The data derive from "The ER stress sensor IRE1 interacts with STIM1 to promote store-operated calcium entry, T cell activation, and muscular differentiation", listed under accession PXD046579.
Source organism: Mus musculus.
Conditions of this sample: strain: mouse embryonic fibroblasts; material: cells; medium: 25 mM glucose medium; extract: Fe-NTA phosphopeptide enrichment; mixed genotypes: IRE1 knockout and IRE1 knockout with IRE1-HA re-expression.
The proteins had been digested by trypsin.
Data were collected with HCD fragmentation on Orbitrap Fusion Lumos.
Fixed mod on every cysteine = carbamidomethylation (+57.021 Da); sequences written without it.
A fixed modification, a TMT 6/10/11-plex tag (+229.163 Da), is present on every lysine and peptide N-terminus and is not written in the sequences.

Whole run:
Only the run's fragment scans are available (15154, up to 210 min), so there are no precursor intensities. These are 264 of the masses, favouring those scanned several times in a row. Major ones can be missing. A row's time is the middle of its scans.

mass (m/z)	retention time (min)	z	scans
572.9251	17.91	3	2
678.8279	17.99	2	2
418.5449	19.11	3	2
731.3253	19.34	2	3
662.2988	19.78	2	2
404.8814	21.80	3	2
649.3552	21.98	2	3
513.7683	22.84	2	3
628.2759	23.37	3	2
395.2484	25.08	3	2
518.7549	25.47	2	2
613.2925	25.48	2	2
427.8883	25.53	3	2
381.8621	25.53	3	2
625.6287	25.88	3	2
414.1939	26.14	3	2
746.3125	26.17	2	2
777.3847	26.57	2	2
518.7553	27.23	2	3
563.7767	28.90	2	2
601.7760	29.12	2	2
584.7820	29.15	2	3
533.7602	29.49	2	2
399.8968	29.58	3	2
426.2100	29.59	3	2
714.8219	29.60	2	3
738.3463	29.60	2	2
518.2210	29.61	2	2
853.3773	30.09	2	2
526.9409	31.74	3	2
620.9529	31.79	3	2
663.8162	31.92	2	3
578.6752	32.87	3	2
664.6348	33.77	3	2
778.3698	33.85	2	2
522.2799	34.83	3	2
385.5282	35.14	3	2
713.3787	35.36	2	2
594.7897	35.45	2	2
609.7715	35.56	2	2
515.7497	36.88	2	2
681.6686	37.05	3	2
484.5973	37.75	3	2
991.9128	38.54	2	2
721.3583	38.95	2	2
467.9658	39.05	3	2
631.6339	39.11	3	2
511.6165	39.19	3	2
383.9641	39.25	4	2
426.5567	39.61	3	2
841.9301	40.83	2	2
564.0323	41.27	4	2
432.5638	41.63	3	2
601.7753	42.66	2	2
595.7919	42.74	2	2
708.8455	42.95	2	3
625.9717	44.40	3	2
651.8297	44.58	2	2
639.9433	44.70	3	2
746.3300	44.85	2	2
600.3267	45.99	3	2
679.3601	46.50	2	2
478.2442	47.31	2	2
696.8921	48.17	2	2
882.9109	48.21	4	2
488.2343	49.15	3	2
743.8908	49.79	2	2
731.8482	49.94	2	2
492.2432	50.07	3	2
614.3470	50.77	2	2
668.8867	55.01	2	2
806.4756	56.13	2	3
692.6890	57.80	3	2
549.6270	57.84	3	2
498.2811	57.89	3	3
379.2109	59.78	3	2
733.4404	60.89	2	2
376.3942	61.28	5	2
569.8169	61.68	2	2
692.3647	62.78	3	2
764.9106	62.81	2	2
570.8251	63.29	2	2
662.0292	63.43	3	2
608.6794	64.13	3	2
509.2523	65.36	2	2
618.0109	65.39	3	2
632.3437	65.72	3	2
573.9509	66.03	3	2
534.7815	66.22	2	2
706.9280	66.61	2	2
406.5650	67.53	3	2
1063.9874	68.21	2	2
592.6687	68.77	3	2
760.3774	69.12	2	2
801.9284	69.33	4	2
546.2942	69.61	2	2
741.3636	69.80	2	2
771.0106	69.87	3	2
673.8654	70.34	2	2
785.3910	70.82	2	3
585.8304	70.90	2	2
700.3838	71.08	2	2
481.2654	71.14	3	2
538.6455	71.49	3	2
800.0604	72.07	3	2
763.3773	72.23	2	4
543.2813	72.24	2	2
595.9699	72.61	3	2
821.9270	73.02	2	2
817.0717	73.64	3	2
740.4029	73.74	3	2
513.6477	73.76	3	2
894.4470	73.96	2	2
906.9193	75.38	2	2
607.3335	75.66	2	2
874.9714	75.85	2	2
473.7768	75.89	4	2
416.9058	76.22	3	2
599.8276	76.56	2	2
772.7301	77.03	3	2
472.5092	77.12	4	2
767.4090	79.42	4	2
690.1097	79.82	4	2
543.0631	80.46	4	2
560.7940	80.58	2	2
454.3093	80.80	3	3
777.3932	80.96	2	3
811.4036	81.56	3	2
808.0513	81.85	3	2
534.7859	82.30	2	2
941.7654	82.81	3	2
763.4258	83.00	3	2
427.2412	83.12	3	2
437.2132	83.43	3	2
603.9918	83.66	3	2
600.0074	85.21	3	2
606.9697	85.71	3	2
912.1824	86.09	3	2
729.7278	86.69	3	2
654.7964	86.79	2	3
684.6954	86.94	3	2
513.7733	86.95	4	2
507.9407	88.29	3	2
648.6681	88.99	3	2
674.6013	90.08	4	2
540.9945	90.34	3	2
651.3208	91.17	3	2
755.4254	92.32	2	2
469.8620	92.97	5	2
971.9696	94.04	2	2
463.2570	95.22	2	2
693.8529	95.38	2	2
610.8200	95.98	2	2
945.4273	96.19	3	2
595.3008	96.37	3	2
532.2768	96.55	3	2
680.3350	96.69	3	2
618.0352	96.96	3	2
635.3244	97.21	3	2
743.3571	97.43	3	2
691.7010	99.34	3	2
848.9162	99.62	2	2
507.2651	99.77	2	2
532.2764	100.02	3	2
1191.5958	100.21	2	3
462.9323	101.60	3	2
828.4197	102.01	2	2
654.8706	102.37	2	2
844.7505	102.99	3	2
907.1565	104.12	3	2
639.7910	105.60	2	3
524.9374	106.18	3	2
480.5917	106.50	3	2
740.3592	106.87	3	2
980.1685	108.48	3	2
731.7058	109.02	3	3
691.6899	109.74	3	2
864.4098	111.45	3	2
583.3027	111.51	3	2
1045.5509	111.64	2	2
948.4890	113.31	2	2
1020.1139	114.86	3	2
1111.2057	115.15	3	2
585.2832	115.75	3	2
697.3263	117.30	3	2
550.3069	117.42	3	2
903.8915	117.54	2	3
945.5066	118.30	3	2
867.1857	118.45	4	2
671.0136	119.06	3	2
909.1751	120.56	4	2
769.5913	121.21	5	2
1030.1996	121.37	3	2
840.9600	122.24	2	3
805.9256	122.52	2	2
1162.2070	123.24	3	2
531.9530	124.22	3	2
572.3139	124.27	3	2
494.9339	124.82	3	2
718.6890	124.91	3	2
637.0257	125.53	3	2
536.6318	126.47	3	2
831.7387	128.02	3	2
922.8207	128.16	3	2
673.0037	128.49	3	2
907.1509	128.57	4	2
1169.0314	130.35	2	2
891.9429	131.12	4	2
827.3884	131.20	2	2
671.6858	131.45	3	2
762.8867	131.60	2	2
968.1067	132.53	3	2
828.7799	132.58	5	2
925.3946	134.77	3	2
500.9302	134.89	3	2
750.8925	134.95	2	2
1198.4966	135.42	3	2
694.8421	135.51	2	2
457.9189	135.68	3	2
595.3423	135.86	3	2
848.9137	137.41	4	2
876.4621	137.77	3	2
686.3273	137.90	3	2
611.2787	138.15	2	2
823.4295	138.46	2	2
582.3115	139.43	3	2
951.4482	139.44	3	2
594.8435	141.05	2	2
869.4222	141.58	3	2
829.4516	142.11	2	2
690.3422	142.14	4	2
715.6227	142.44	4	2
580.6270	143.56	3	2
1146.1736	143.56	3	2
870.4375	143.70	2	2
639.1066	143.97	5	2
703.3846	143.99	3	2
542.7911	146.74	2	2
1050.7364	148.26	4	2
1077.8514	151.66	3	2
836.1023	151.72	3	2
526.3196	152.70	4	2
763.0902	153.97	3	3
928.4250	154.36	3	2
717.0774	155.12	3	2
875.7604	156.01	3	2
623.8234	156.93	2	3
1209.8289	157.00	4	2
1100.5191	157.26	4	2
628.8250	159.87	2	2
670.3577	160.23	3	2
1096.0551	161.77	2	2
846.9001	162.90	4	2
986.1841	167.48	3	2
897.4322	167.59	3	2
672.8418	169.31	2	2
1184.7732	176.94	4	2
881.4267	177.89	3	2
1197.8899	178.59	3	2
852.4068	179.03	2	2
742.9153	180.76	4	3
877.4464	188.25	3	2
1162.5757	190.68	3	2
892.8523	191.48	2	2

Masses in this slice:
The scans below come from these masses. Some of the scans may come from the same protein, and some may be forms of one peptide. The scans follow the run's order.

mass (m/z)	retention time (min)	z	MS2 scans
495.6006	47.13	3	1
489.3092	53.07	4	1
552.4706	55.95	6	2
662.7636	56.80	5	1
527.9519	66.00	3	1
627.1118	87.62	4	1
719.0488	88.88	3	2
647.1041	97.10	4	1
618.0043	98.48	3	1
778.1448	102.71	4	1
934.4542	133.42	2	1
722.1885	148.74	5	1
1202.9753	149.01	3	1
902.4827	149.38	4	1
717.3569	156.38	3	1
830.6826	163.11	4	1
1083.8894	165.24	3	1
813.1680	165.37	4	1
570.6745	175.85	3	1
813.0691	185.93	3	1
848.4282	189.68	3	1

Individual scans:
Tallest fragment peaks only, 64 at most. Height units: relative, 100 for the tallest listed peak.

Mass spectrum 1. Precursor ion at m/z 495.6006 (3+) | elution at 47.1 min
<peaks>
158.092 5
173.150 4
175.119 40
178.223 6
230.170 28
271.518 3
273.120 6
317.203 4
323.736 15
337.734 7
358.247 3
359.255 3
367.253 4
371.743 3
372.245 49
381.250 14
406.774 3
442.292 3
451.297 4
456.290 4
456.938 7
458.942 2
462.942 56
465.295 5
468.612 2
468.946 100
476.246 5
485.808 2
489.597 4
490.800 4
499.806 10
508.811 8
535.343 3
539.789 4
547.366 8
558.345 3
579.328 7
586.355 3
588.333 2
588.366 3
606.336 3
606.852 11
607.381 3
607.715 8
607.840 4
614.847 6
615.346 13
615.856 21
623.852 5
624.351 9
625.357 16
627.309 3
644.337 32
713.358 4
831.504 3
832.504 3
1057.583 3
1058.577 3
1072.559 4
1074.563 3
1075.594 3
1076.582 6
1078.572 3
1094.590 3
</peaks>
Assigned peaks: 158.09 is y(1)-NH3; 175.12 is y(1); 230.17 is cleaved tag; 273.12 is y(2)-NH3; 317.20 is b(1); 337.73 is b(2)(2+); 372.25 is b(3)-H3PO4(2+); 456.29 is b(5)-H3PO4(2+); 462.94 is p-H3PO4(3+); 476.25 is y(4); 489.60 is p-H2O(3+); 499.81 is b(6)-H3PO4(2+); 539.79 is b(6)-H2O(2+); 606.85 is b(8)-H3PO4(2+); 627.31 is y(6)-NH3; 644.34 is y(6); 713.36 is y(7)-H3PO4; 1078.57 is b(6)-H2O
Hits:
  SKS(ph)PASVDR, 99%

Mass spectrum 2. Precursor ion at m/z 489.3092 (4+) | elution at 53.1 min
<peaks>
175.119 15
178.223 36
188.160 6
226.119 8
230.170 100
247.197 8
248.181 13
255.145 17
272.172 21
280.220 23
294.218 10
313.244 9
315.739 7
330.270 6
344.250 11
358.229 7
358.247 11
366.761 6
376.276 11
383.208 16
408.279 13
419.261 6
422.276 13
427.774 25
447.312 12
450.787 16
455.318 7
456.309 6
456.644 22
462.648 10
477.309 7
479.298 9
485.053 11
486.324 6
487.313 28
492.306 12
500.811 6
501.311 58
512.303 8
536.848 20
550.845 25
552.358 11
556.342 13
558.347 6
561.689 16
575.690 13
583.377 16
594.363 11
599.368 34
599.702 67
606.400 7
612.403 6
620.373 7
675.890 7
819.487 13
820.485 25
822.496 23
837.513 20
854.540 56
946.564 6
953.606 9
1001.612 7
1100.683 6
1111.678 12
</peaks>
Assigned peaks: 175.12 is y(1); 226.12 is internal PQ; 230.17 is cleaved tag; 255.15 is y(2)-NH3; 272.17 is y(2); 294.22 is b(1)(2+); 358.25 is b(2)(2+); 419.26 is y(5)-NH3(2+); 422.28 is b(3)(2+); 427.77 is y(5)(2+); 450.79 is b(4)(2+); 455.32 is internal KP; 477.31 is y(6)(2+); 485.05 is p-NH3(4+); 486.32 is internal QK; 492.31 is b(5)-H2O(2+); 501.31 is b(5)(2+); 550.85 is b(6)(2+); 556.34 is y(8)(2+); 561.69 is b(9)(3+); 583.38 is internal PQK; 599.37 is b(7)(2+); 612.40 is y(3)-NH3; 620.37 is y(9)(2+); 675.89 is y(10)-NH3(2+); 837.51 is y(5)-NH3; 854.54 is y(5); 953.61 is y(6); 1001.61 is b(5); 1100.68 is b(6); 1111.68 is y(8)
Hits:
  KQQGTVPQKPR, 99%

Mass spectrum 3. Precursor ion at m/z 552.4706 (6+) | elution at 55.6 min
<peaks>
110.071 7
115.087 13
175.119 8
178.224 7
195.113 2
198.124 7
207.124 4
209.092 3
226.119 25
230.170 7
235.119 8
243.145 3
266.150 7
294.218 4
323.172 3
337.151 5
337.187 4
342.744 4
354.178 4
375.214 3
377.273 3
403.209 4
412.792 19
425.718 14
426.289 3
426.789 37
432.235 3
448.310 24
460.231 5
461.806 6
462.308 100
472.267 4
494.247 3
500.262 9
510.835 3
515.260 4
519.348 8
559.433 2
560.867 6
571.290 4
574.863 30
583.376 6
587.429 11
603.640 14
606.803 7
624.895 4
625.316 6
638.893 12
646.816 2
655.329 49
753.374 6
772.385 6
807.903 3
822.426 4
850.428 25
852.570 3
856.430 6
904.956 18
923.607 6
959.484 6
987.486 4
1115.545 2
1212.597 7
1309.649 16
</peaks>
Assigned peaks: 110.07 is immonium H; 175.12 is y(1); 195.11 is internal PP; 198.12 is internal PQ-CO; 207.12 is internal PH-CO; 226.12 is internal PQ; 230.17 is cleaved tag; 235.12 is internal PH; 266.15 is internal PPA; 294.22 is b(1)(2+); 323.17 is internal PQP; 337.19 is internal PPAA; 342.74 is b(2)(2+); 354.18 is internal PQQ; 403.21 is internal PAPH; 425.72 is y(7)(2+); 426.79 is b(4)(2+); 460.23 is internal HPPQ; 462.31 is b(5)(2+); 494.25 is y(8)(2+); 500.26 is internal PPAPH; 510.84 is b(6)(2+); 515.26 is y(13)(3+); 559.43 is a(1); 571.29 is y(15)(3+); 574.86 is b(7)(2+); 587.43 is b(1); 603.64 is y(16)(3+); 606.80 is y(10)(2+); 625.32 is y(5); 638.89 is b(8)(2+); 646.82 is y(11)-NH3(2+); 655.33 is y(11)(2+); 753.37 is y(6); 772.39 is y(13)(2+); 807.90 is y(14)(2+); 850.43 is y(7); 852.57 is b(4); 856.43 is y(15)(2+); 904.96 is y(16)(2+); 923.61 is b(5); 987.49 is y(8); 1115.55 is y(9); 1212.60 is y(10); 1309.65 is y(11)
Hits:
  KPPAAPQQPQPPAPHPPQHPQNQAHR, 99%

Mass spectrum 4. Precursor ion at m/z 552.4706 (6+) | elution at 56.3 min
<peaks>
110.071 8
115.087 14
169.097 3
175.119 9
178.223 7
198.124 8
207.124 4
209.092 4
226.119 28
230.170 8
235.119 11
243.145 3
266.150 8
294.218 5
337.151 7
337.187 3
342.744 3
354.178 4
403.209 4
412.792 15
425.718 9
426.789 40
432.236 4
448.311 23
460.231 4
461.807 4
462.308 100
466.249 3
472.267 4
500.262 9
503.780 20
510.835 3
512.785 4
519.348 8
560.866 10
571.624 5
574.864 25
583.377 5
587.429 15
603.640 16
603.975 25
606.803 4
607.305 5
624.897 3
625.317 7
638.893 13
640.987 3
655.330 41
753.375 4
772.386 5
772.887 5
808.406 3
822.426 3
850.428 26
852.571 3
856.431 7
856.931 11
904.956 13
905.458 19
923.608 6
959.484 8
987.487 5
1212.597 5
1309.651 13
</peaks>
Same precursor as scan 3. The peaks in common include that scan's y(10), y(10)(2+), y(11), y(11)(2+), y(13)(2+), y(15)(2+), y(16)(2+) and y(16)(3+).
Assigned peaks: 110.07 is immonium H; 169.10 is internal PA; 175.12 is y(1); 198.12 is internal PQ-CO; 207.12 is internal PH-CO; 226.12 is internal PQ; 230.17 is cleaved tag; 235.12 is internal PH; 266.15 is internal PPA; 294.22 is b(1)(2+); 337.19 is internal PPAA; 342.74 is b(2)(2+); 354.18 is internal PQQ; 403.21 is internal PAPH; 425.72 is y(7)(2+); 426.79 is b(4)(2+); 460.23 is internal HPPQ; 462.31 is b(5)(2+); 500.26 is internal PPAPH; 510.84 is b(6)(2+); 574.86 is b(7)(2+); 587.43 is b(1); 603.64 is y(16)(3+); 603.98 is y(16)(3+) iso1; 606.80 is y(10)(2+); 607.31 is y(10)(2+) iso1; 625.32 is y(5); 638.89 is b(8)(2+); 655.33 is y(11)(2+); 753.38 is y(6); 772.39 is y(13)(2+); 772.89 is y(13)(2+) iso1; 850.43 is y(7); 852.57 is b(4); 856.43 is y(15)(2+); 856.93 is y(15)(2+) iso1; 904.96 is y(16)(2+); 905.46 is y(16)(2+) iso1; 923.61 is b(5); 987.49 is y(8); 1212.60 is y(10); 1309.65 is y(11)
Hits:
  KPPAAPQQPQPPAPHPPQHPQNQAHR, 99%

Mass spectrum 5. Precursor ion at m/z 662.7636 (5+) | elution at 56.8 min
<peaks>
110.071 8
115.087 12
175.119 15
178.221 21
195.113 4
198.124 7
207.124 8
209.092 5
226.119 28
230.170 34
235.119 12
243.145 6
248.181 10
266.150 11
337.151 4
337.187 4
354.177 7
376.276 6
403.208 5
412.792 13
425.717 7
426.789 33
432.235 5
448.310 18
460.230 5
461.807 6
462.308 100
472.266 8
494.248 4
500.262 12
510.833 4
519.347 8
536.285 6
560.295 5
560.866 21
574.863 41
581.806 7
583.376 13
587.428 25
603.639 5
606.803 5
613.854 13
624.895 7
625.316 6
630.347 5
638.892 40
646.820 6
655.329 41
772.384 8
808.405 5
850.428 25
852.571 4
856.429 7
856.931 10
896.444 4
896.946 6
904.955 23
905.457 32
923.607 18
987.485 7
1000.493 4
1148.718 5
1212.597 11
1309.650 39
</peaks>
Same neutral mass as scan 3, at another charge. Shared peaks include scan 3's y(10), y(10)(2+), y(11), y(11)(2+), y(13)(2+), y(15)(2+), y(16)(2+) and y(16)(3+).
Assigned peaks: 110.07 is immonium H; 175.12 is y(1); 195.11 is internal PP; 198.12 is internal PQ-CO; 207.12 is internal PH-CO; 226.12 is internal PQ; 230.17 is cleaved tag; 235.12 is internal PH; 266.15 is internal PPA; 337.19 is internal PPAA; 354.18 is internal PQQ; 403.21 is internal PAPH; 425.72 is y(7)(2+); 426.79 is b(4)(2+); 460.23 is internal HPPQ; 462.31 is b(5)(2+); 494.25 is y(8)(2+); 500.26 is internal PPAPH; 510.83 is b(6)(2+); 574.86 is b(7)(2+); 587.43 is b(1); 603.64 is y(16)(3+); 606.80 is y(10)(2+); 625.32 is y(5); 638.89 is b(8)(2+); 646.82 is y(11)-NH3(2+); 655.33 is y(11)(2+); 772.38 is y(13)(2+); 850.43 is y(7); 852.57 is b(4); 856.43 is y(15)(2+); 856.93 is y(15)(2+) iso1; 896.44 is y(16)-NH3(2+); 896.95 is y(16)-NH3(2+) iso1; 904.96 is y(16)(2+); 905.46 is y(16)(2+) iso1; 923.61 is b(5); 987.49 is y(8); 1148.72 is b(7); 1212.60 is y(10); 1309.65 is y(11)
Hits:
  KPPAAPQQPQPPAPHPPQHPQNQAHR, 99%

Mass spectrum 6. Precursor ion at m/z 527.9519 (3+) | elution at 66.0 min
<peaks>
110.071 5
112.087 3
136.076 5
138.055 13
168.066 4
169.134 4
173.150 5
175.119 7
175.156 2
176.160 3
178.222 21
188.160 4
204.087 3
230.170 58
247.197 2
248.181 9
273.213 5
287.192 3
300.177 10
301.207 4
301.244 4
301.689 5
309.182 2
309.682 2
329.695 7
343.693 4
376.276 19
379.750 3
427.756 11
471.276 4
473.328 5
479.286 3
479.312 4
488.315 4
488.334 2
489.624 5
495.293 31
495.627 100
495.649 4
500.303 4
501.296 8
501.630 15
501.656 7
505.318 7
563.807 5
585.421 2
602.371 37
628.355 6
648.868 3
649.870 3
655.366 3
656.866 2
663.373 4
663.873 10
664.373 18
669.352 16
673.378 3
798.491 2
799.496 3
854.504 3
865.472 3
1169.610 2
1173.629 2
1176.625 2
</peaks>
Assigned peaks: 112.09 is immonium R-NH3; 230.17 is cleaved tag; 300.18 is b(4)-H2O(2+); 301.69 is y(3)(2+); 309.18 is b(4)(2+); 343.69 is b(5)-H3PO4(2+); 376.28 is y(1); 495.29 is p-H3PO4(3+); 505.32 is y(2); 602.37 is y(3); 798.49 is y(5)
Hits:
  SGSRS(ph)PVPEK, 70%
  S(ph)GSRSPVPEK, 20%
  SGS(ph)RSPVPEK, 5%

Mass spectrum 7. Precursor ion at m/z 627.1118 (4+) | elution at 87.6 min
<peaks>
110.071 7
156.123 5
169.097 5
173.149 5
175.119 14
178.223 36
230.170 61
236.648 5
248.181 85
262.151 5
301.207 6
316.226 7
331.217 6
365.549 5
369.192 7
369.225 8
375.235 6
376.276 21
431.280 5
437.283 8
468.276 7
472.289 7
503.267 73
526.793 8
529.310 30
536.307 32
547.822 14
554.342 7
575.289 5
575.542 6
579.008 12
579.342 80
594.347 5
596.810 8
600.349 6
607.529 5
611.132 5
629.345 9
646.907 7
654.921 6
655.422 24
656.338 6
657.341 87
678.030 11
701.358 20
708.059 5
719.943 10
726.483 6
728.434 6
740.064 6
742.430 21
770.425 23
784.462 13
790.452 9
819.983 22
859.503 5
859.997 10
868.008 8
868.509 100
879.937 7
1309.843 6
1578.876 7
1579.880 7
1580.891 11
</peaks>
Assigned peaks: 169.10 is internal PA; 175.12 is y(1); 230.17 is cleaved tag; 301.21 is b(1); 369.23 is y(3); 437.28 is y(7)(3+); 503.27 is b(3); 579.34 is y(11)(3+); 629.35 is a(5); 646.91 is y(7)-NH3(2+); 655.42 is y(7)(2+); 657.34 is b(5); 719.94 is y(8)(2+); 726.48 is y(4); 742.43 is a(6); 770.43 is b(6); 784.46 is y(9)(2+); 819.98 is y(10)(2+); 859.50 is y(11)-H2O(2+); 860.00 is y(11)-NH3(2+); 868.51 is y(11)(2+); 1309.84 is y(7)
Hits:
  ASDPGLPAEEPKEKPPR, 99%

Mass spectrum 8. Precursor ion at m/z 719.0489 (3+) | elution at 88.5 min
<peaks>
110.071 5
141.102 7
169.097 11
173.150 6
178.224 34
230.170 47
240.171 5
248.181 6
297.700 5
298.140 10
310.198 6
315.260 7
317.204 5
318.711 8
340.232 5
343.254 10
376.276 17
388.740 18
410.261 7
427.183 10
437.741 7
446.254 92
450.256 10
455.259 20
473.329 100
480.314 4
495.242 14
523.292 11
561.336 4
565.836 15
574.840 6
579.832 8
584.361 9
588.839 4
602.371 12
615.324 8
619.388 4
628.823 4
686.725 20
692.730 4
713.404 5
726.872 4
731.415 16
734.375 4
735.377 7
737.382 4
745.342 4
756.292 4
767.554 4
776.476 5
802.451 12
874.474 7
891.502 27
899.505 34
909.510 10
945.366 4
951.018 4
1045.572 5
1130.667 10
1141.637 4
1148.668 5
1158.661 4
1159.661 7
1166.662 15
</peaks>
Assigned peaks: 110.07 is immonium H; 141.10 is internal PA-CO; 169.10 is internal PA; 230.17 is cleaved tag; 298.14 is internal PAE; 310.20 is b(3)-NH3(2+); 315.26 is a(1); 318.71 is b(3)(2+); 343.25 is b(1); 376.28 is y(1); 388.74 is b(5)-H3PO4(2+); 427.18 is internal PAEE; 446.25 is b(6)-H3PO4(2+); 450.26 is y(6)(2+); 473.33 is y(2); 480.31 is b(2); 495.24 is b(6)(2+); 523.29 is b(8)-H3PO4(2+); 579.83 is b(9)-H3PO4(2+); 584.36 is y(3)-H2O; 602.37 is y(3); 619.39 is b(3)-NH3; 628.82 is b(9)(2+); 713.40 is y(4)-H2O; 731.42 is y(4); 776.48 is b(5)-H3PO4; 802.45 is y(5); 891.50 is b(6)-H3PO4; 899.51 is y(6); 1045.57 is b(8)-H3PO4; 1158.66 is b(9)-H3PO4; 1166.66 is y(9)
Hits:
  IHRAS(ph)DPGLPAEEPK, 99%

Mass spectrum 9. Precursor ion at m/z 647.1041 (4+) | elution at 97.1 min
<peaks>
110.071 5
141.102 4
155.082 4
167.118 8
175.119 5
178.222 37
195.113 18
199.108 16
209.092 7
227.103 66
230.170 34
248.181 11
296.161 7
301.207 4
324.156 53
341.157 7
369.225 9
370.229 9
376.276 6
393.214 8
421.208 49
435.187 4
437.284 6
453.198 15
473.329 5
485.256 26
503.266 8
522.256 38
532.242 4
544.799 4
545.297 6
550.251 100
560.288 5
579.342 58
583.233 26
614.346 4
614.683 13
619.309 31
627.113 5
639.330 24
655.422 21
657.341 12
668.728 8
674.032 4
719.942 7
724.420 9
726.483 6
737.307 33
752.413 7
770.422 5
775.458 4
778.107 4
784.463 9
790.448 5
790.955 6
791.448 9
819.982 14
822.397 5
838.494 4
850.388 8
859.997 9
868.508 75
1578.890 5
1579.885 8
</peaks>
Compared with scan 7, the neutral mass is about 79.97 Da heavier. Recurring here: that scan's y(4), y(7)(2+), y(7)(3+), y(8)(2+), y(9)(2+), y(10)(2+), y(11)(2+) and y(11)(3+). Moved by the same mass: scan 7's b(3) to 583.23, b(5) to 737.31, b(6) to 850.39.
Assigned peaks: 175.12 is y(1); 230.17 is cleaved tag; 301.21 is b(1); 369.23 is y(3); 370.23 is b(2)-H3PO4; 437.28 is y(7)(3+); 485.26 is b(3)-H3PO4; 579.34 is y(11)(3+); 583.23 is b(3); 639.33 is b(5)-H3PO4; 655.42 is y(7)(2+); 719.94 is y(8)(2+); 726.48 is y(4); 737.31 is b(5); 752.41 is b(6)-H3PO4; 775.46 is y(9)-H2O(2+); 784.46 is y(9)(2+); 819.98 is y(10)(2+); 822.40 is a(6); 838.49 is y(5)-NH3; 850.39 is b(6); 860.00 is y(11)-NH3(2+); 868.51 is y(11)(2+)
Hits:
  AS(ph)DPGLPAEEPKEKPPR, 99%

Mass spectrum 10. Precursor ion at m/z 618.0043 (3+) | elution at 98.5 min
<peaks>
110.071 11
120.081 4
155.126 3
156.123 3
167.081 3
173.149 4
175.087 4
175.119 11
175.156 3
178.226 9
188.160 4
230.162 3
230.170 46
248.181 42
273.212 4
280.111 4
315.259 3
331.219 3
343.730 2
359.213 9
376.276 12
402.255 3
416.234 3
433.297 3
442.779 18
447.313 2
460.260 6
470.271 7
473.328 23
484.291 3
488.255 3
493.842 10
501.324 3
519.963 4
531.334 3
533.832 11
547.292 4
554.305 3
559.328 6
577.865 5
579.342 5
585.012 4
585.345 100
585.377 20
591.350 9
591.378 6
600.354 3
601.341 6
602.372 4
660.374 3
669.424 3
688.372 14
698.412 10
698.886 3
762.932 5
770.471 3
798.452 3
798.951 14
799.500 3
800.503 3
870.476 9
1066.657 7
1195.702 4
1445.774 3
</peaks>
Assigned peaks: 230.17 is cleaved tag; 331.22 is a(1); 343.73 is y(4)(2+); 359.21 is b(1); 376.28 is y(1); 442.78 is y(6)(2+); 460.26 is b(2); 473.33 is y(2); 531.33 is a(3); 533.83 is y(8)-H3PO4(2+); 559.33 is b(3); 585.35 is p-H3PO4(3+); 660.37 is a(4); 669.42 is y(4)-NH3; 688.37 is b(4); 698.41 is y(11)-H3PO4(2+); 770.47 is y(5)-NH3; 870.48 is b(6)-H3PO4; 1066.66 is y(8)-H3PO4; 1195.70 is y(9)-H3PO4
Hits:
  ETVELS(ph)PTGRPK, 99%

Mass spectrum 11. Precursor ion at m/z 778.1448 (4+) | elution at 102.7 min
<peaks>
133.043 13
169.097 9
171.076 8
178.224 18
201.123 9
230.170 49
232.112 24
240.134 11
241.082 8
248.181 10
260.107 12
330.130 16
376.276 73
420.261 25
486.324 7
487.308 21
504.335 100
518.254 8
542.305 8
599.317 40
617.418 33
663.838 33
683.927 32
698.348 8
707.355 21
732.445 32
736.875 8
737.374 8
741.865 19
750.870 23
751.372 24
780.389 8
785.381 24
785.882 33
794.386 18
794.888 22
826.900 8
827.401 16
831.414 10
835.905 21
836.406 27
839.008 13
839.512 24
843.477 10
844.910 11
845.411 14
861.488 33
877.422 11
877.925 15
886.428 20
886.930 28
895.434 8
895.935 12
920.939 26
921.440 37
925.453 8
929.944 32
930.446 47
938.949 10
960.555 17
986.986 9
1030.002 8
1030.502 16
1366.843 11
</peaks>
Assigned peaks: 133.04 is immonium C(cam); 201.12 is internal SL; 230.17 is cleaved tag; 232.11 is internal CV-CO; 260.11 is internal CV; 376.28 is y(1); 420.26 is b(3)(2+); 486.32 is y(2)-H2O; 487.31 is y(2)-NH3; 504.34 is y(2); 599.32 is b(6)(2+); 617.42 is y(3); 663.84 is b(7)(2+); 698.35 is b(8)-H2O(2+); 707.36 is b(8)(2+); 732.45 is y(4); 741.87 is b(9)-H2O(2+); 750.87 is b(9)(2+); 751.37 is b(9)(2+) iso1; 785.38 is b(10)-H2O(2+); 785.88 is b(10)-H2O(2+) iso1; 794.39 is b(10)(2+); 794.89 is b(10)(2+) iso1; 835.91 is b(11)-H2O(2+); 836.41 is b(11)-H2O(2+) iso1; 839.51 is b(3); 843.48 is y(5)-H2O; 844.91 is b(11)(2+); 845.41 is b(11)(2+) iso1; 861.49 is y(5); 886.43 is b(12)-H2O(2+); 886.93 is b(12)-H2O(2+) iso1; 895.43 is b(12)(2+); 895.94 is b(12)(2+) iso1; 929.94 is b(13)-H2O(2+); 930.45 is b(13)-H2O(2+) iso1; 938.95 is b(13)(2+); 960.56 is y(6); 986.99 is b(14)-NH3(2+)
Hits:
  HKDNEDESSSTTSLCVEDIQK, 99%

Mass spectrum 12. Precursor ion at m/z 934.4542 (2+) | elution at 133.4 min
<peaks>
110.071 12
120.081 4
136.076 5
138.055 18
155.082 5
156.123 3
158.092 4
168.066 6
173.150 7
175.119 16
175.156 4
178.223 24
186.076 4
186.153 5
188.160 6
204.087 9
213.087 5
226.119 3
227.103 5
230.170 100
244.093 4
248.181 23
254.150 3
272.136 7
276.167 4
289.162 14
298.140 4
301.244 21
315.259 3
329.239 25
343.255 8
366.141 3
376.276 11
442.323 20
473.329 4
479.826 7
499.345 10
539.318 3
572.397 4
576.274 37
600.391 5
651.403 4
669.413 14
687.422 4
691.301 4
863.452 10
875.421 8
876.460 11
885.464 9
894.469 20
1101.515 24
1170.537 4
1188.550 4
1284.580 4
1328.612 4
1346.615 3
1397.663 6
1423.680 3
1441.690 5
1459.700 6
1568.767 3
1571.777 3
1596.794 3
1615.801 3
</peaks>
Assigned peaks: 158.09 is y(1)-NH3; 175.12 is y(1); 230.17 is cleaved tag; 272.14 is y(2)-NH3; 289.16 is y(2); 298.14 is internal PEA; 301.24 is a(1); 329.24 is b(1); 442.32 is b(2); 499.35 is b(3); 572.40 is a(4); 576.27 is y(5); 600.39 is b(4); 669.41 is b(5)-H3PO4; 691.30 is y(6); 875.42 is y(8); 885.46 is p-H3PO4(2+); 1101.52 is y(10); 1170.54 is y(11)-H3PO4; 1328.61 is y(13)-H3PO4; 1441.69 is y(14)-H3PO4
Hits:
  VLGTS(ph)PEAIDSAENR, 98%

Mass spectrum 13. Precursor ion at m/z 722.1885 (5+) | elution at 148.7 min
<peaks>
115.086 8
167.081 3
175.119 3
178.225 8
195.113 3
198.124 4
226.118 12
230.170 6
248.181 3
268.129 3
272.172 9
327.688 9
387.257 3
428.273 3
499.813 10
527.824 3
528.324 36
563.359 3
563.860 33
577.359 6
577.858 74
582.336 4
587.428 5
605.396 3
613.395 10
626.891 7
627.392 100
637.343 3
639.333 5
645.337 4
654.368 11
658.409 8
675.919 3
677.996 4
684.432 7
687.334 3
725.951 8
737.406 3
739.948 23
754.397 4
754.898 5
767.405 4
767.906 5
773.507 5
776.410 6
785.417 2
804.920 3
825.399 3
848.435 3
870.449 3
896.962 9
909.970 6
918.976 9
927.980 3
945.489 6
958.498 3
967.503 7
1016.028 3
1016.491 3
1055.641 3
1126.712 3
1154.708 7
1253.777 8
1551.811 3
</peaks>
Assigned peaks: 175.12 is y(1); 195.11 is internal PP; 198.12 is internal PQ-CO; 226.12 is internal PQ; 230.17 is cleaved tag; 272.17 is y(2); 327.69 is y(5)(2+); 387.26 is b(2)(2+); 428.27 is y(3); 499.81 is b(4)(2+); 528.32 is b(5)(2+); 577.86 is b(6)(2+); 587.43 is b(1); 627.39 is b(7)(2+); 637.34 is y(5)-NH3; 654.37 is y(5); 675.92 is b(8)(2+); 678.00 is y(18)(3+); 737.41 is y(6)-H3PO4; 739.95 is b(9)(2+); 773.51 is b(2); 776.41 is y(14)-H3PO4(2+); 825.40 is y(14)(2+); 918.98 is y(17)-H3PO4(2+); 967.50 is y(18)-H3PO4(2+); 1016.03 is y(19)-H3PO4(2+); 1016.49 is y(18)(2+); 1055.64 is b(5); 1126.71 is a(6); 1154.71 is b(6); 1253.78 is b(7); 1551.81 is y(14)-H3PO4
Hits:
  KWPQGVVPQPPPSTPATTEITTT(ph)PERPR, 85%

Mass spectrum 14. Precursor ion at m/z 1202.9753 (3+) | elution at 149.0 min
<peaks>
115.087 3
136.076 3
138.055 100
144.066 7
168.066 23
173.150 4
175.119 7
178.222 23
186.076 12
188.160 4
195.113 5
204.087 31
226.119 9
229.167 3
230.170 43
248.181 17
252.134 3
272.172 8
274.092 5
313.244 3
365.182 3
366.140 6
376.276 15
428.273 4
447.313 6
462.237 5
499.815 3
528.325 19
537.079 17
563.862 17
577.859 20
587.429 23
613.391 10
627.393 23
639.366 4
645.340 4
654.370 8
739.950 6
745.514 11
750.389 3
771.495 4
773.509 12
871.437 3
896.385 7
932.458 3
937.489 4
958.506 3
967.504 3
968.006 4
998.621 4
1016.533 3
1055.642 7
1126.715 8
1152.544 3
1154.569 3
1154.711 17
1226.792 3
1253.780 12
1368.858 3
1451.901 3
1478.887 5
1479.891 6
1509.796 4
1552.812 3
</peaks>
Assigned peaks: 175.12 is y(1); 230.17 is cleaved tag; 272.17 is y(2); 428.27 is y(3); 499.82 is b(4)(2+); 528.33 is b(5)(2+); 577.86 is b(6)(2+); 587.43 is b(1); 627.39 is b(7)(2+); 654.37 is y(5); 739.95 is b(9)(2+); 745.51 is a(2); 773.51 is b(2); 967.50 is y(18)-H3PO4(2+); 968.01 is y(18)-H3PO4(2+) iso1; 998.62 is b(4); 1055.64 is b(5); 1126.72 is a(6); 1154.71 is b(6); 1253.78 is b(7); 1478.89 is b(9); 1479.89 is b(9) iso1
Hits:
  KWPQGVVPQPPPSTPATTEITTT(ph)PERPR, 30%
  KWPQGVVPQPPPST(ph)PATTEITTTPERPR, 25%
  KWPQGVVPQPPPS(ph)TPATTEITTTPERPR, 15%
  KWPQGVVPQPPPSTPATTEITT(ph)TPERPR, 5%

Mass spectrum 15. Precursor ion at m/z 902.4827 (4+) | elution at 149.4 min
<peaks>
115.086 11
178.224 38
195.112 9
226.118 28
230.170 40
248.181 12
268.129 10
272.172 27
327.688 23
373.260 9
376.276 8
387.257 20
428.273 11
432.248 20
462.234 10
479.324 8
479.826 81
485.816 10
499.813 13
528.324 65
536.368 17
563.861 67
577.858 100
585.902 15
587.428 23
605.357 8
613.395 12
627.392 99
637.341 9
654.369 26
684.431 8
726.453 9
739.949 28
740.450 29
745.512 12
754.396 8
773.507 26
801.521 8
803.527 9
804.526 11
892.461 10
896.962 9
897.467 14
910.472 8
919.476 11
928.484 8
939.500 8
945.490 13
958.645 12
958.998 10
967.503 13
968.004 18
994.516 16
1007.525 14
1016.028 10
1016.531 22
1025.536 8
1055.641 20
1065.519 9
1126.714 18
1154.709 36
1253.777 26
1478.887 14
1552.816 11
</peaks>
Assigned peaks: 195.11 is internal PP; 226.12 is internal PQ; 230.17 is cleaved tag; 272.17 is y(2); 327.69 is y(5)(2+); 387.26 is b(2)(2+); 428.27 is y(3); 499.81 is b(4)(2+); 528.32 is b(5)(2+); 577.86 is b(6)(2+); 587.43 is b(1); 627.39 is b(7)(2+); 637.34 is y(5)-NH3; 654.37 is y(5); 739.95 is b(9)(2+); 740.45 is b(9)(2+) iso1; 745.51 is a(2); 773.51 is b(2); 939.50 is y(8)-H3PO4; 967.50 is y(18)-H3PO4(2+); 968.00 is y(18)-H3PO4(2+) iso1; 1016.03 is y(19)-H3PO4(2+); 1016.53 is y(19)-H3PO4(2+) iso1; 1055.64 is b(5); 1126.71 is a(6); 1154.71 is b(6); 1253.78 is b(7); 1478.89 is b(9)
Hits:
  KWPQGVVPQPPPSTPATTEITTT(ph)PERPR, 45%
  KWPQGVVPQPPPST(ph)PATTEITTTPERPR, 10%
  KWPQGVVPQPPPSTPATTEITT(ph)TPERPR, 10%
  KWPQGVVPQPPPS(ph)TPATTEITTTPERPR, 10%

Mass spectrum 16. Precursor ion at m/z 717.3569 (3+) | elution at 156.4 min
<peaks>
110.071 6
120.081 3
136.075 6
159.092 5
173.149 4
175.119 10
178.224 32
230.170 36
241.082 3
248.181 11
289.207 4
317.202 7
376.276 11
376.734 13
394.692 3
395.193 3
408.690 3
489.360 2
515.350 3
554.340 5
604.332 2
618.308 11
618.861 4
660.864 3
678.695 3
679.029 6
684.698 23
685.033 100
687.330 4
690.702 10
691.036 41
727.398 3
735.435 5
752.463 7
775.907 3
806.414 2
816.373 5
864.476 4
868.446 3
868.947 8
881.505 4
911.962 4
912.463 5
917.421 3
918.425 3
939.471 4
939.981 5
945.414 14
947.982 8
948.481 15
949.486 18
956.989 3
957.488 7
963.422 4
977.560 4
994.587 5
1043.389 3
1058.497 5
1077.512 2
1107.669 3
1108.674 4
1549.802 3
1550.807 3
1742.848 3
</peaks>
Assigned peaks: 136.08 is immonium Y; 159.09 is immonium W; 175.12 is y(1); 230.17 is cleaved tag; 289.21 is a(1); 317.20 is b(1); 376.73 is y(4)(2+); 515.35 is y(2)-NH3; 554.34 is y(7)(2+); 618.31 is b(3); 618.86 is y(8)(2+); 684.70 is p-H3PO4(3+); 687.33 is b(4)-H3PO4; 735.44 is y(4)-NH3; 752.46 is y(4); 816.37 is b(5)-H3PO4; 864.48 is y(5)-NH3; 868.45 is y(12)-H3PO4(2+); 881.51 is y(5); 945.41 is b(6)-H3PO4; 977.56 is y(6)-NH3; 994.59 is y(6); 1043.39 is b(6); 1058.50 is b(7)-H3PO4; 1107.67 is y(7); 1108.67 is y(7) iso1; 1549.80 is y(11)-H3PO4; 1550.81 is y(11)-H3PO4 iso1
Hits:
  SWDS(ph)EEILEGYKR, 99%

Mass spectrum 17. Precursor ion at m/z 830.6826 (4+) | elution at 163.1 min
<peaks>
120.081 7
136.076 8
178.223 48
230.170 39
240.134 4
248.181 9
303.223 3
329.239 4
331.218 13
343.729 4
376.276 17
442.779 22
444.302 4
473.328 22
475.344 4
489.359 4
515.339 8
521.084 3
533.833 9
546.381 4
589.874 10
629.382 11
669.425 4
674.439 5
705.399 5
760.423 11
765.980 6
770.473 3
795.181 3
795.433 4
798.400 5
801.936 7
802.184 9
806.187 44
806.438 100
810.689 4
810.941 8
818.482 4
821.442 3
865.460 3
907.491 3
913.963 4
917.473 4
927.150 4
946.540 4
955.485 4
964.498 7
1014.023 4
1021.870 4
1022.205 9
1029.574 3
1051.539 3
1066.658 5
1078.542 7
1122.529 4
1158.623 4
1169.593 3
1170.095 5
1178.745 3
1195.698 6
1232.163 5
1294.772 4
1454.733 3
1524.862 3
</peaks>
Against scan 10, the neutral mass is about 1467.71 Da heavier. Recurring here: scan 10's y(1), y(2), y(4)(2+) and y(6)(2+).
Assigned peaks: 120.08 is immonium F; 230.17 is cleaved tag; 303.22 is a(1); 331.22 is b(1); 343.73 is y(4)(2+); 376.28 is y(1); 442.78 is y(6)(2+); 444.30 is b(2); 473.33 is y(2); 515.34 is b(3); 533.83 is y(8)-H3PO4(2+); 629.38 is b(4); 669.43 is y(4)-NH3; 760.42 is b(5); 770.47 is y(5)-NH3; 806.19 is p-H3PO4(4+); 806.44 is p-H3PO4(4+) iso1; 907.49 is b(6); 913.96 is b(12)(2+); 955.49 is b(13)-H2O(2+); 1014.02 is b(14)(2+); 1051.54 is b(8); 1066.66 is y(8)-H3PO4; 1078.54 is b(15)(2+); 1169.59 is b(17)-H3PO4(2+); 1170.10 is y(16)-NH3(2+); 1195.70 is y(9)-H3PO4; 1294.77 is y(10)-H3PO4; 1524.86 is y(12)-H3PO4
Hits:
  TIANMFGSCEKETVELS(ph)PTGRPK, 99%
Probable co-eluting peptide: TSSVTLQTITAQNAAVQAVK (3+), giving 475.34 is y(2); 546.38 is y(3); 674.44 is y(4); 705.40 is b(5); 818.48 is b(6); 946.54 is b(7)

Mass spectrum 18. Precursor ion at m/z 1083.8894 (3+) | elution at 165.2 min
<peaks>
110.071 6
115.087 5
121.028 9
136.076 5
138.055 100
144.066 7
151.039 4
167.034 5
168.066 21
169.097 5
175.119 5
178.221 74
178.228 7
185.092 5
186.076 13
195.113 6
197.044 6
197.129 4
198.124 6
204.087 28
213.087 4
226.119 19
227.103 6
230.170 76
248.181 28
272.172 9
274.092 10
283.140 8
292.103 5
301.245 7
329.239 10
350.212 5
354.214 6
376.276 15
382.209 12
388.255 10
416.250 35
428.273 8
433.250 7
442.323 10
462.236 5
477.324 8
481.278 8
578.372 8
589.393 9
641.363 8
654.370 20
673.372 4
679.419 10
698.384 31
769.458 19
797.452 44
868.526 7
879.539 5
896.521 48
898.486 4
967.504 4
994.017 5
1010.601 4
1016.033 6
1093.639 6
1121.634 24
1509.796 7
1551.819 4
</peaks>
Assigned peaks: 175.12 is y(1); 230.17 is cleaved tag; 272.17 is y(2); 283.14 is internal PQG; 382.21 is internal PQGV; 388.26 is a(1); 416.25 is b(1); 428.27 is y(3); 481.28 is internal PQGVV; 641.36 is b(3); 654.37 is y(5); 698.38 is b(4); 769.46 is a(5); 797.45 is b(5); 868.53 is a(6); 896.52 is b(6); 967.50 is y(18)-H3PO4(2+); 1016.03 is y(19)-H3PO4(2+); 1093.64 is a(8); 1121.63 is b(8); 1551.82 is y(14)-H3PO4
Hits:
  WPQGVVPQPPPSTPATTEITTT(ph)PERPR, 40%
  WPQGVVPQPPPSTPATTEITT(ph)TPERPR, 10%
  WPQGVVPQPPPSTPATTEIT(ph)TTPERPR, 10%
  WPQGVVPQPPPST(ph)PATTEITTTPERPR, 10%

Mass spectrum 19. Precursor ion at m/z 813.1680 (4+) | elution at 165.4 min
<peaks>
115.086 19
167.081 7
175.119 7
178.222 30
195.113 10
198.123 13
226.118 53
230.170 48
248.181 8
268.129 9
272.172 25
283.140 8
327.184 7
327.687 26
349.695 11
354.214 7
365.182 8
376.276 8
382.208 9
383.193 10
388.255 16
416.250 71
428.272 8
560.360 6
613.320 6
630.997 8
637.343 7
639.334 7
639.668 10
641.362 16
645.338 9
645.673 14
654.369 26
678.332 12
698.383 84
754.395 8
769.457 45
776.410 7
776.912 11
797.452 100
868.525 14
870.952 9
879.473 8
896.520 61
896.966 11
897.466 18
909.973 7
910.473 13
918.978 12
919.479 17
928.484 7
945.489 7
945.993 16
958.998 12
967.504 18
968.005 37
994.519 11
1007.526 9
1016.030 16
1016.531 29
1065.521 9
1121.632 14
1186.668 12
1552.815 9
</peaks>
Assigned peaks: 175.12 is y(1); 195.11 is internal PP; 198.12 is internal PQ-CO; 226.12 is internal PQ; 230.17 is cleaved tag; 272.17 is y(2); 283.14 is internal PQG; 327.69 is y(5)(2+); 382.21 is internal PQGV; 383.19 is internal PPST; 388.26 is a(1); 416.25 is b(1); 428.27 is y(3); 613.32 is internal PATTEI; 637.34 is y(5)-NH3; 641.36 is b(3); 654.37 is y(5); 698.38 is b(4); 769.46 is a(5); 776.41 is y(14)-H3PO4(2+); 776.91 is y(14)-H3PO4(2+) iso1; 797.45 is b(5); 868.53 is a(6); 896.52 is b(6); 918.98 is y(17)-H3PO4(2+); 919.48 is y(17)-H3PO4(2+) iso1; 967.50 is y(18)-H3PO4(2+); 968.01 is y(18)-H3PO4(2+) iso1; 1016.03 is y(19)-H3PO4(2+); 1016.53 is y(19)-H3PO4(2+) iso1; 1121.63 is b(8)
Hits:
  WPQGVVPQPPPSTPATTEITTT(ph)PERPR, 45%
  WPQGVVPQPPPSTPAT(ph)TEITTTPERPR, 10%
  WPQGVVPQPPPSTPATT(ph)EITTTPERPR, 10%
  WPQGVVPQPPPSTPATTEIT(ph)TTPERPR, 10%

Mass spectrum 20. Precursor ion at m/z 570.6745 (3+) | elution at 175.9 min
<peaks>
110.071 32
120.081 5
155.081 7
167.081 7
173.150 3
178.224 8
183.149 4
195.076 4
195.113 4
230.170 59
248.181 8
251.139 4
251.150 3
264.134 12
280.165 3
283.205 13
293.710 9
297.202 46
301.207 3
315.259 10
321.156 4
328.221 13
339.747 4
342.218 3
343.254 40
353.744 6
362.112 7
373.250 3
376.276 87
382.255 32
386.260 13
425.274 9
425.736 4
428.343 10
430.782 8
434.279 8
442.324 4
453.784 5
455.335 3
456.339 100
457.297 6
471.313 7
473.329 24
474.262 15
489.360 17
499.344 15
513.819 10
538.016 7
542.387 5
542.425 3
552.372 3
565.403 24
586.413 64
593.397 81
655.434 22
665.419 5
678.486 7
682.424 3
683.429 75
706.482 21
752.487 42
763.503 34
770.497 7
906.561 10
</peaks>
Assigned peaks: 110.07 is immonium H; 155.08 is internal GP; 195.11 is internal PP; 230.17 is cleaved tag; 251.15 is internal LH; 293.71 is y(3)(2+); 297.20 is b(3)(2+); 315.26 is a(1); 328.22 is y(4)-H3PO4(2+); 343.25 is b(1); 353.74 is b(4)(2+); 362.11 is internal PPS(ph); 373.25 is b(5)-H2O(2+); 376.28 is y(1); 382.26 is b(5)(2+); 425.27 is y(6)-H3PO4(2+); 425.74 is y(5)(2+); 428.34 is a(2); 430.78 is b(6)(2+); 453.78 is y(7)-H3PO4(2+); 456.34 is b(2); 474.26 is y(6)(2+); 489.36 is y(2); 513.82 is b(8)-H3PO4(2+); 538.02 is p-H3PO4(3+); 565.40 is a(3); 586.41 is y(3); 593.40 is b(3); 655.43 is y(4)-H3PO4; 678.49 is a(4); 706.48 is b(4); 752.49 is y(5)-H3PO4; 763.50 is b(5); 906.56 is y(7)-H3PO4
Hits:
  LLHLGPPS(ph)PLK, 99%

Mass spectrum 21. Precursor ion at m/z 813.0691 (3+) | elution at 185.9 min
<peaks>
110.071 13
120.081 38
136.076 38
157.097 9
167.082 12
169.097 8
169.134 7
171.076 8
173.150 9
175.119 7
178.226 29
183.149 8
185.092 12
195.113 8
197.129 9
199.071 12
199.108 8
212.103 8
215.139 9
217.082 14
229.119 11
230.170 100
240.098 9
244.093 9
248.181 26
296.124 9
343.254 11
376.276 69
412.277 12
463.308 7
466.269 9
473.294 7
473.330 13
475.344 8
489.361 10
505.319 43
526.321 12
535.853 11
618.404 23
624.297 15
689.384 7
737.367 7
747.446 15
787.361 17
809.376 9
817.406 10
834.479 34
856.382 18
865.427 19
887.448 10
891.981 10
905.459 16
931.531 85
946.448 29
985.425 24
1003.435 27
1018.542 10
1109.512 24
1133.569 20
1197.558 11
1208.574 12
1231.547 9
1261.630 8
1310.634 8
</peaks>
Assigned peaks: 120.08 is immonium F; 136.08 is immonium Y; 157.10 is internal PS-CO; 167.08 is internal PS-H2O; 185.09 is internal PS; 199.07 is internal SE-H2O; 217.08 is internal SE; 229.12 is internal LD; 230.17 is cleaved tag; 244.09 is internal DQ; 376.28 is y(1); 412.28 is b(2)-H3PO4; 466.27 is y(6)(2+); 505.32 is y(2); 526.32 is b(3)-H3PO4; 618.40 is y(3); 624.30 is b(3); 689.38 is b(4)-H3PO4; 747.45 is y(4); 787.36 is b(4); 817.41 is y(12)-NH3(2+); 834.48 is y(5); 856.38 is b(5)-H2O; 905.46 is b(6)-H3PO4; 931.53 is y(6); 985.43 is b(6)-H2O; 1003.44 is b(6); 1018.54 is b(7)-H3PO4; 1133.57 is b(8)-H3PO4; 1231.55 is b(8); 1261.63 is b(9)-H3PO4
Hits:
  S(ph)INYSELDQFPSELEK, 98%

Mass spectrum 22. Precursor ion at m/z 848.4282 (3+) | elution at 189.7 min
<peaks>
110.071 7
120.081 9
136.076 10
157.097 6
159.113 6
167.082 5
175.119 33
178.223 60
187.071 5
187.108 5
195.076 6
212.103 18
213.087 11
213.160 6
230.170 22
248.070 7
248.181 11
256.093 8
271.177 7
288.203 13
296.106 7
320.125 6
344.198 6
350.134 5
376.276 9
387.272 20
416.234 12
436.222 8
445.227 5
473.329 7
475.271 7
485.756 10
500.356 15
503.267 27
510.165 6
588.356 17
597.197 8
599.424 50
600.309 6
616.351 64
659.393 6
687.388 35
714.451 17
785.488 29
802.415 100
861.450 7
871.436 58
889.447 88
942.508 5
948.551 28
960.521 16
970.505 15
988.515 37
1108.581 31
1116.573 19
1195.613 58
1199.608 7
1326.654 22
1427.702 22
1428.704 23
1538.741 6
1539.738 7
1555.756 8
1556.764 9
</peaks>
Assigned peaks: 136.08 is immonium Y; 159.11 is internal SV-CO; 175.12 is y(1); 187.07 is internal AD; 187.11 is internal SV; 213.16 is internal VI; 230.17 is cleaved tag; 248.07 is internal SC; 271.18 is y(2)-NH3; 288.20 is y(2); 320.13 is internal TMS; 350.13 is internal YAD; 387.27 is y(3); 416.23 is b(2); 475.27 is a(3); 500.36 is y(4); 503.27 is b(3); 510.17 is internal CYAD; 588.36 is a(4); 599.42 is y(5); 616.35 is b(4); 659.39 is a(5); 687.39 is b(5); 714.45 is y(6); 785.49 is y(7); 802.42 is b(6); 861.45 is a(7); 871.44 is y(15)(2+); 889.45 is b(7); 948.55 is y(8); 960.52 is a(8); 970.51 is b(8)-H2O; 988.52 is b(8); 1108.58 is y(9); 1116.57 is b(9); 1195.61 is y(10); 1199.61 is b(10)-H2O; 1326.65 is y(11); 1427.70 is y(12); 1428.70 is y(12) iso1; 1538.74 is y(13)-NH3; 1539.74 is y(13)-NH3 iso1; 1555.76 is y(13); 1556.76 is y(13) iso1
Hits:
  GESLADSVQTMSCYADVIVLR, 99%

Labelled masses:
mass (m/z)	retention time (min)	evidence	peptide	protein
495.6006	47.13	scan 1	SKS(ph)PASVDR	Srsf5
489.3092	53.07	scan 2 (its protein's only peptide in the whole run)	KQQGTVPQKPR	Poldip3 (rests on one peptide)
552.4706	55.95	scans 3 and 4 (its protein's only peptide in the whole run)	KPPAAPQQPQPPAPHPPQHPQNQAHR	Ckap4 (rests on one peptide)
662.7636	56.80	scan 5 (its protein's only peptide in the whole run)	KPPAAPQQPQPPAPHPPQHPQNQAHR	Ckap4 (rests on one peptide)
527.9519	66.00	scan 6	SGSRS(ph)PVPEK (site uncertain)	Srsf5
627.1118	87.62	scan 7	ASDPGLPAEEPKEKPPR	Cad
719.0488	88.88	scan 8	IHRAS(ph)DPGLPAEEPK	Cad
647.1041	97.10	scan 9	AS(ph)DPGLPAEEPKEKPPR	Cad
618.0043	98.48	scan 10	ETVELS(ph)PTGRPK	Hells
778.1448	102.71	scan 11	HKDNEDESSSTTSLCVEDIQK	Hells
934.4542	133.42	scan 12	VLGTS(ph)PEAIDSAENR	Cad
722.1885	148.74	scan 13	KWPQGVVPQPPPSTPATTEITTT(ph)PERPR	Cad
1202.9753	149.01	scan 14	KWPQGVVPQPPPSTPATTEITTT(ph)PERPR (only a guess)	Cad, if the peptide is right
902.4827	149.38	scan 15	KWPQGVVPQPPPSTPATTEITTT(ph)PERPR (only a guess)	Cad, if the peptide is right
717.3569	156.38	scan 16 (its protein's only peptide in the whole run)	SWDS(ph)EEILEGYKR	Nars1 (rests on one peptide)
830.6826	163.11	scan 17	TIANMFGSCEKETVELS(ph)PTGRPK	Hells
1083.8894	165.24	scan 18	WPQGVVPQPPPSTPATTEITTT(ph)PERPR (only a guess)	Cad, if the peptide is right
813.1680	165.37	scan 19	WPQGVVPQPPPSTPATTEITTT(ph)PERPR (only a guess)	Cad, if the peptide is right
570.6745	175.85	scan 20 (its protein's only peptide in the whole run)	LLHLGPPS(ph)PLK	Pttg1 (rests on one peptide)
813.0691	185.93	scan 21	S(ph)INYSELDQFPSELEK	Hells
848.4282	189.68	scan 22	GESLADSVQTMSCYADVIVLR	Cad

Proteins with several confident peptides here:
- Scans 1 and 6: 2 peptides of Serine/arginine-rich splicing factor 5 (Srsf5, O35326). These scans cover residues 226-235 and 245-253 of its 269 residues.
- Scans 7, 8, 9, 12, 13 and 22: 5 peptides of Multifunctional protein CAD (Cad, B2RQC6). These scans cover residues 1034-1048, 1811-1838, 1855-1874 and 2004-2024 of its 2225 residues. Scans 14, 15, 18 and 19 may belong here too.
- Scans 10, 11, 17 and 21: 4 peptides of Lymphocyte-specific helicase (Hells, Q60848). These scans cover residues 138-158, 470-492 and 498-513 of its 821 residues.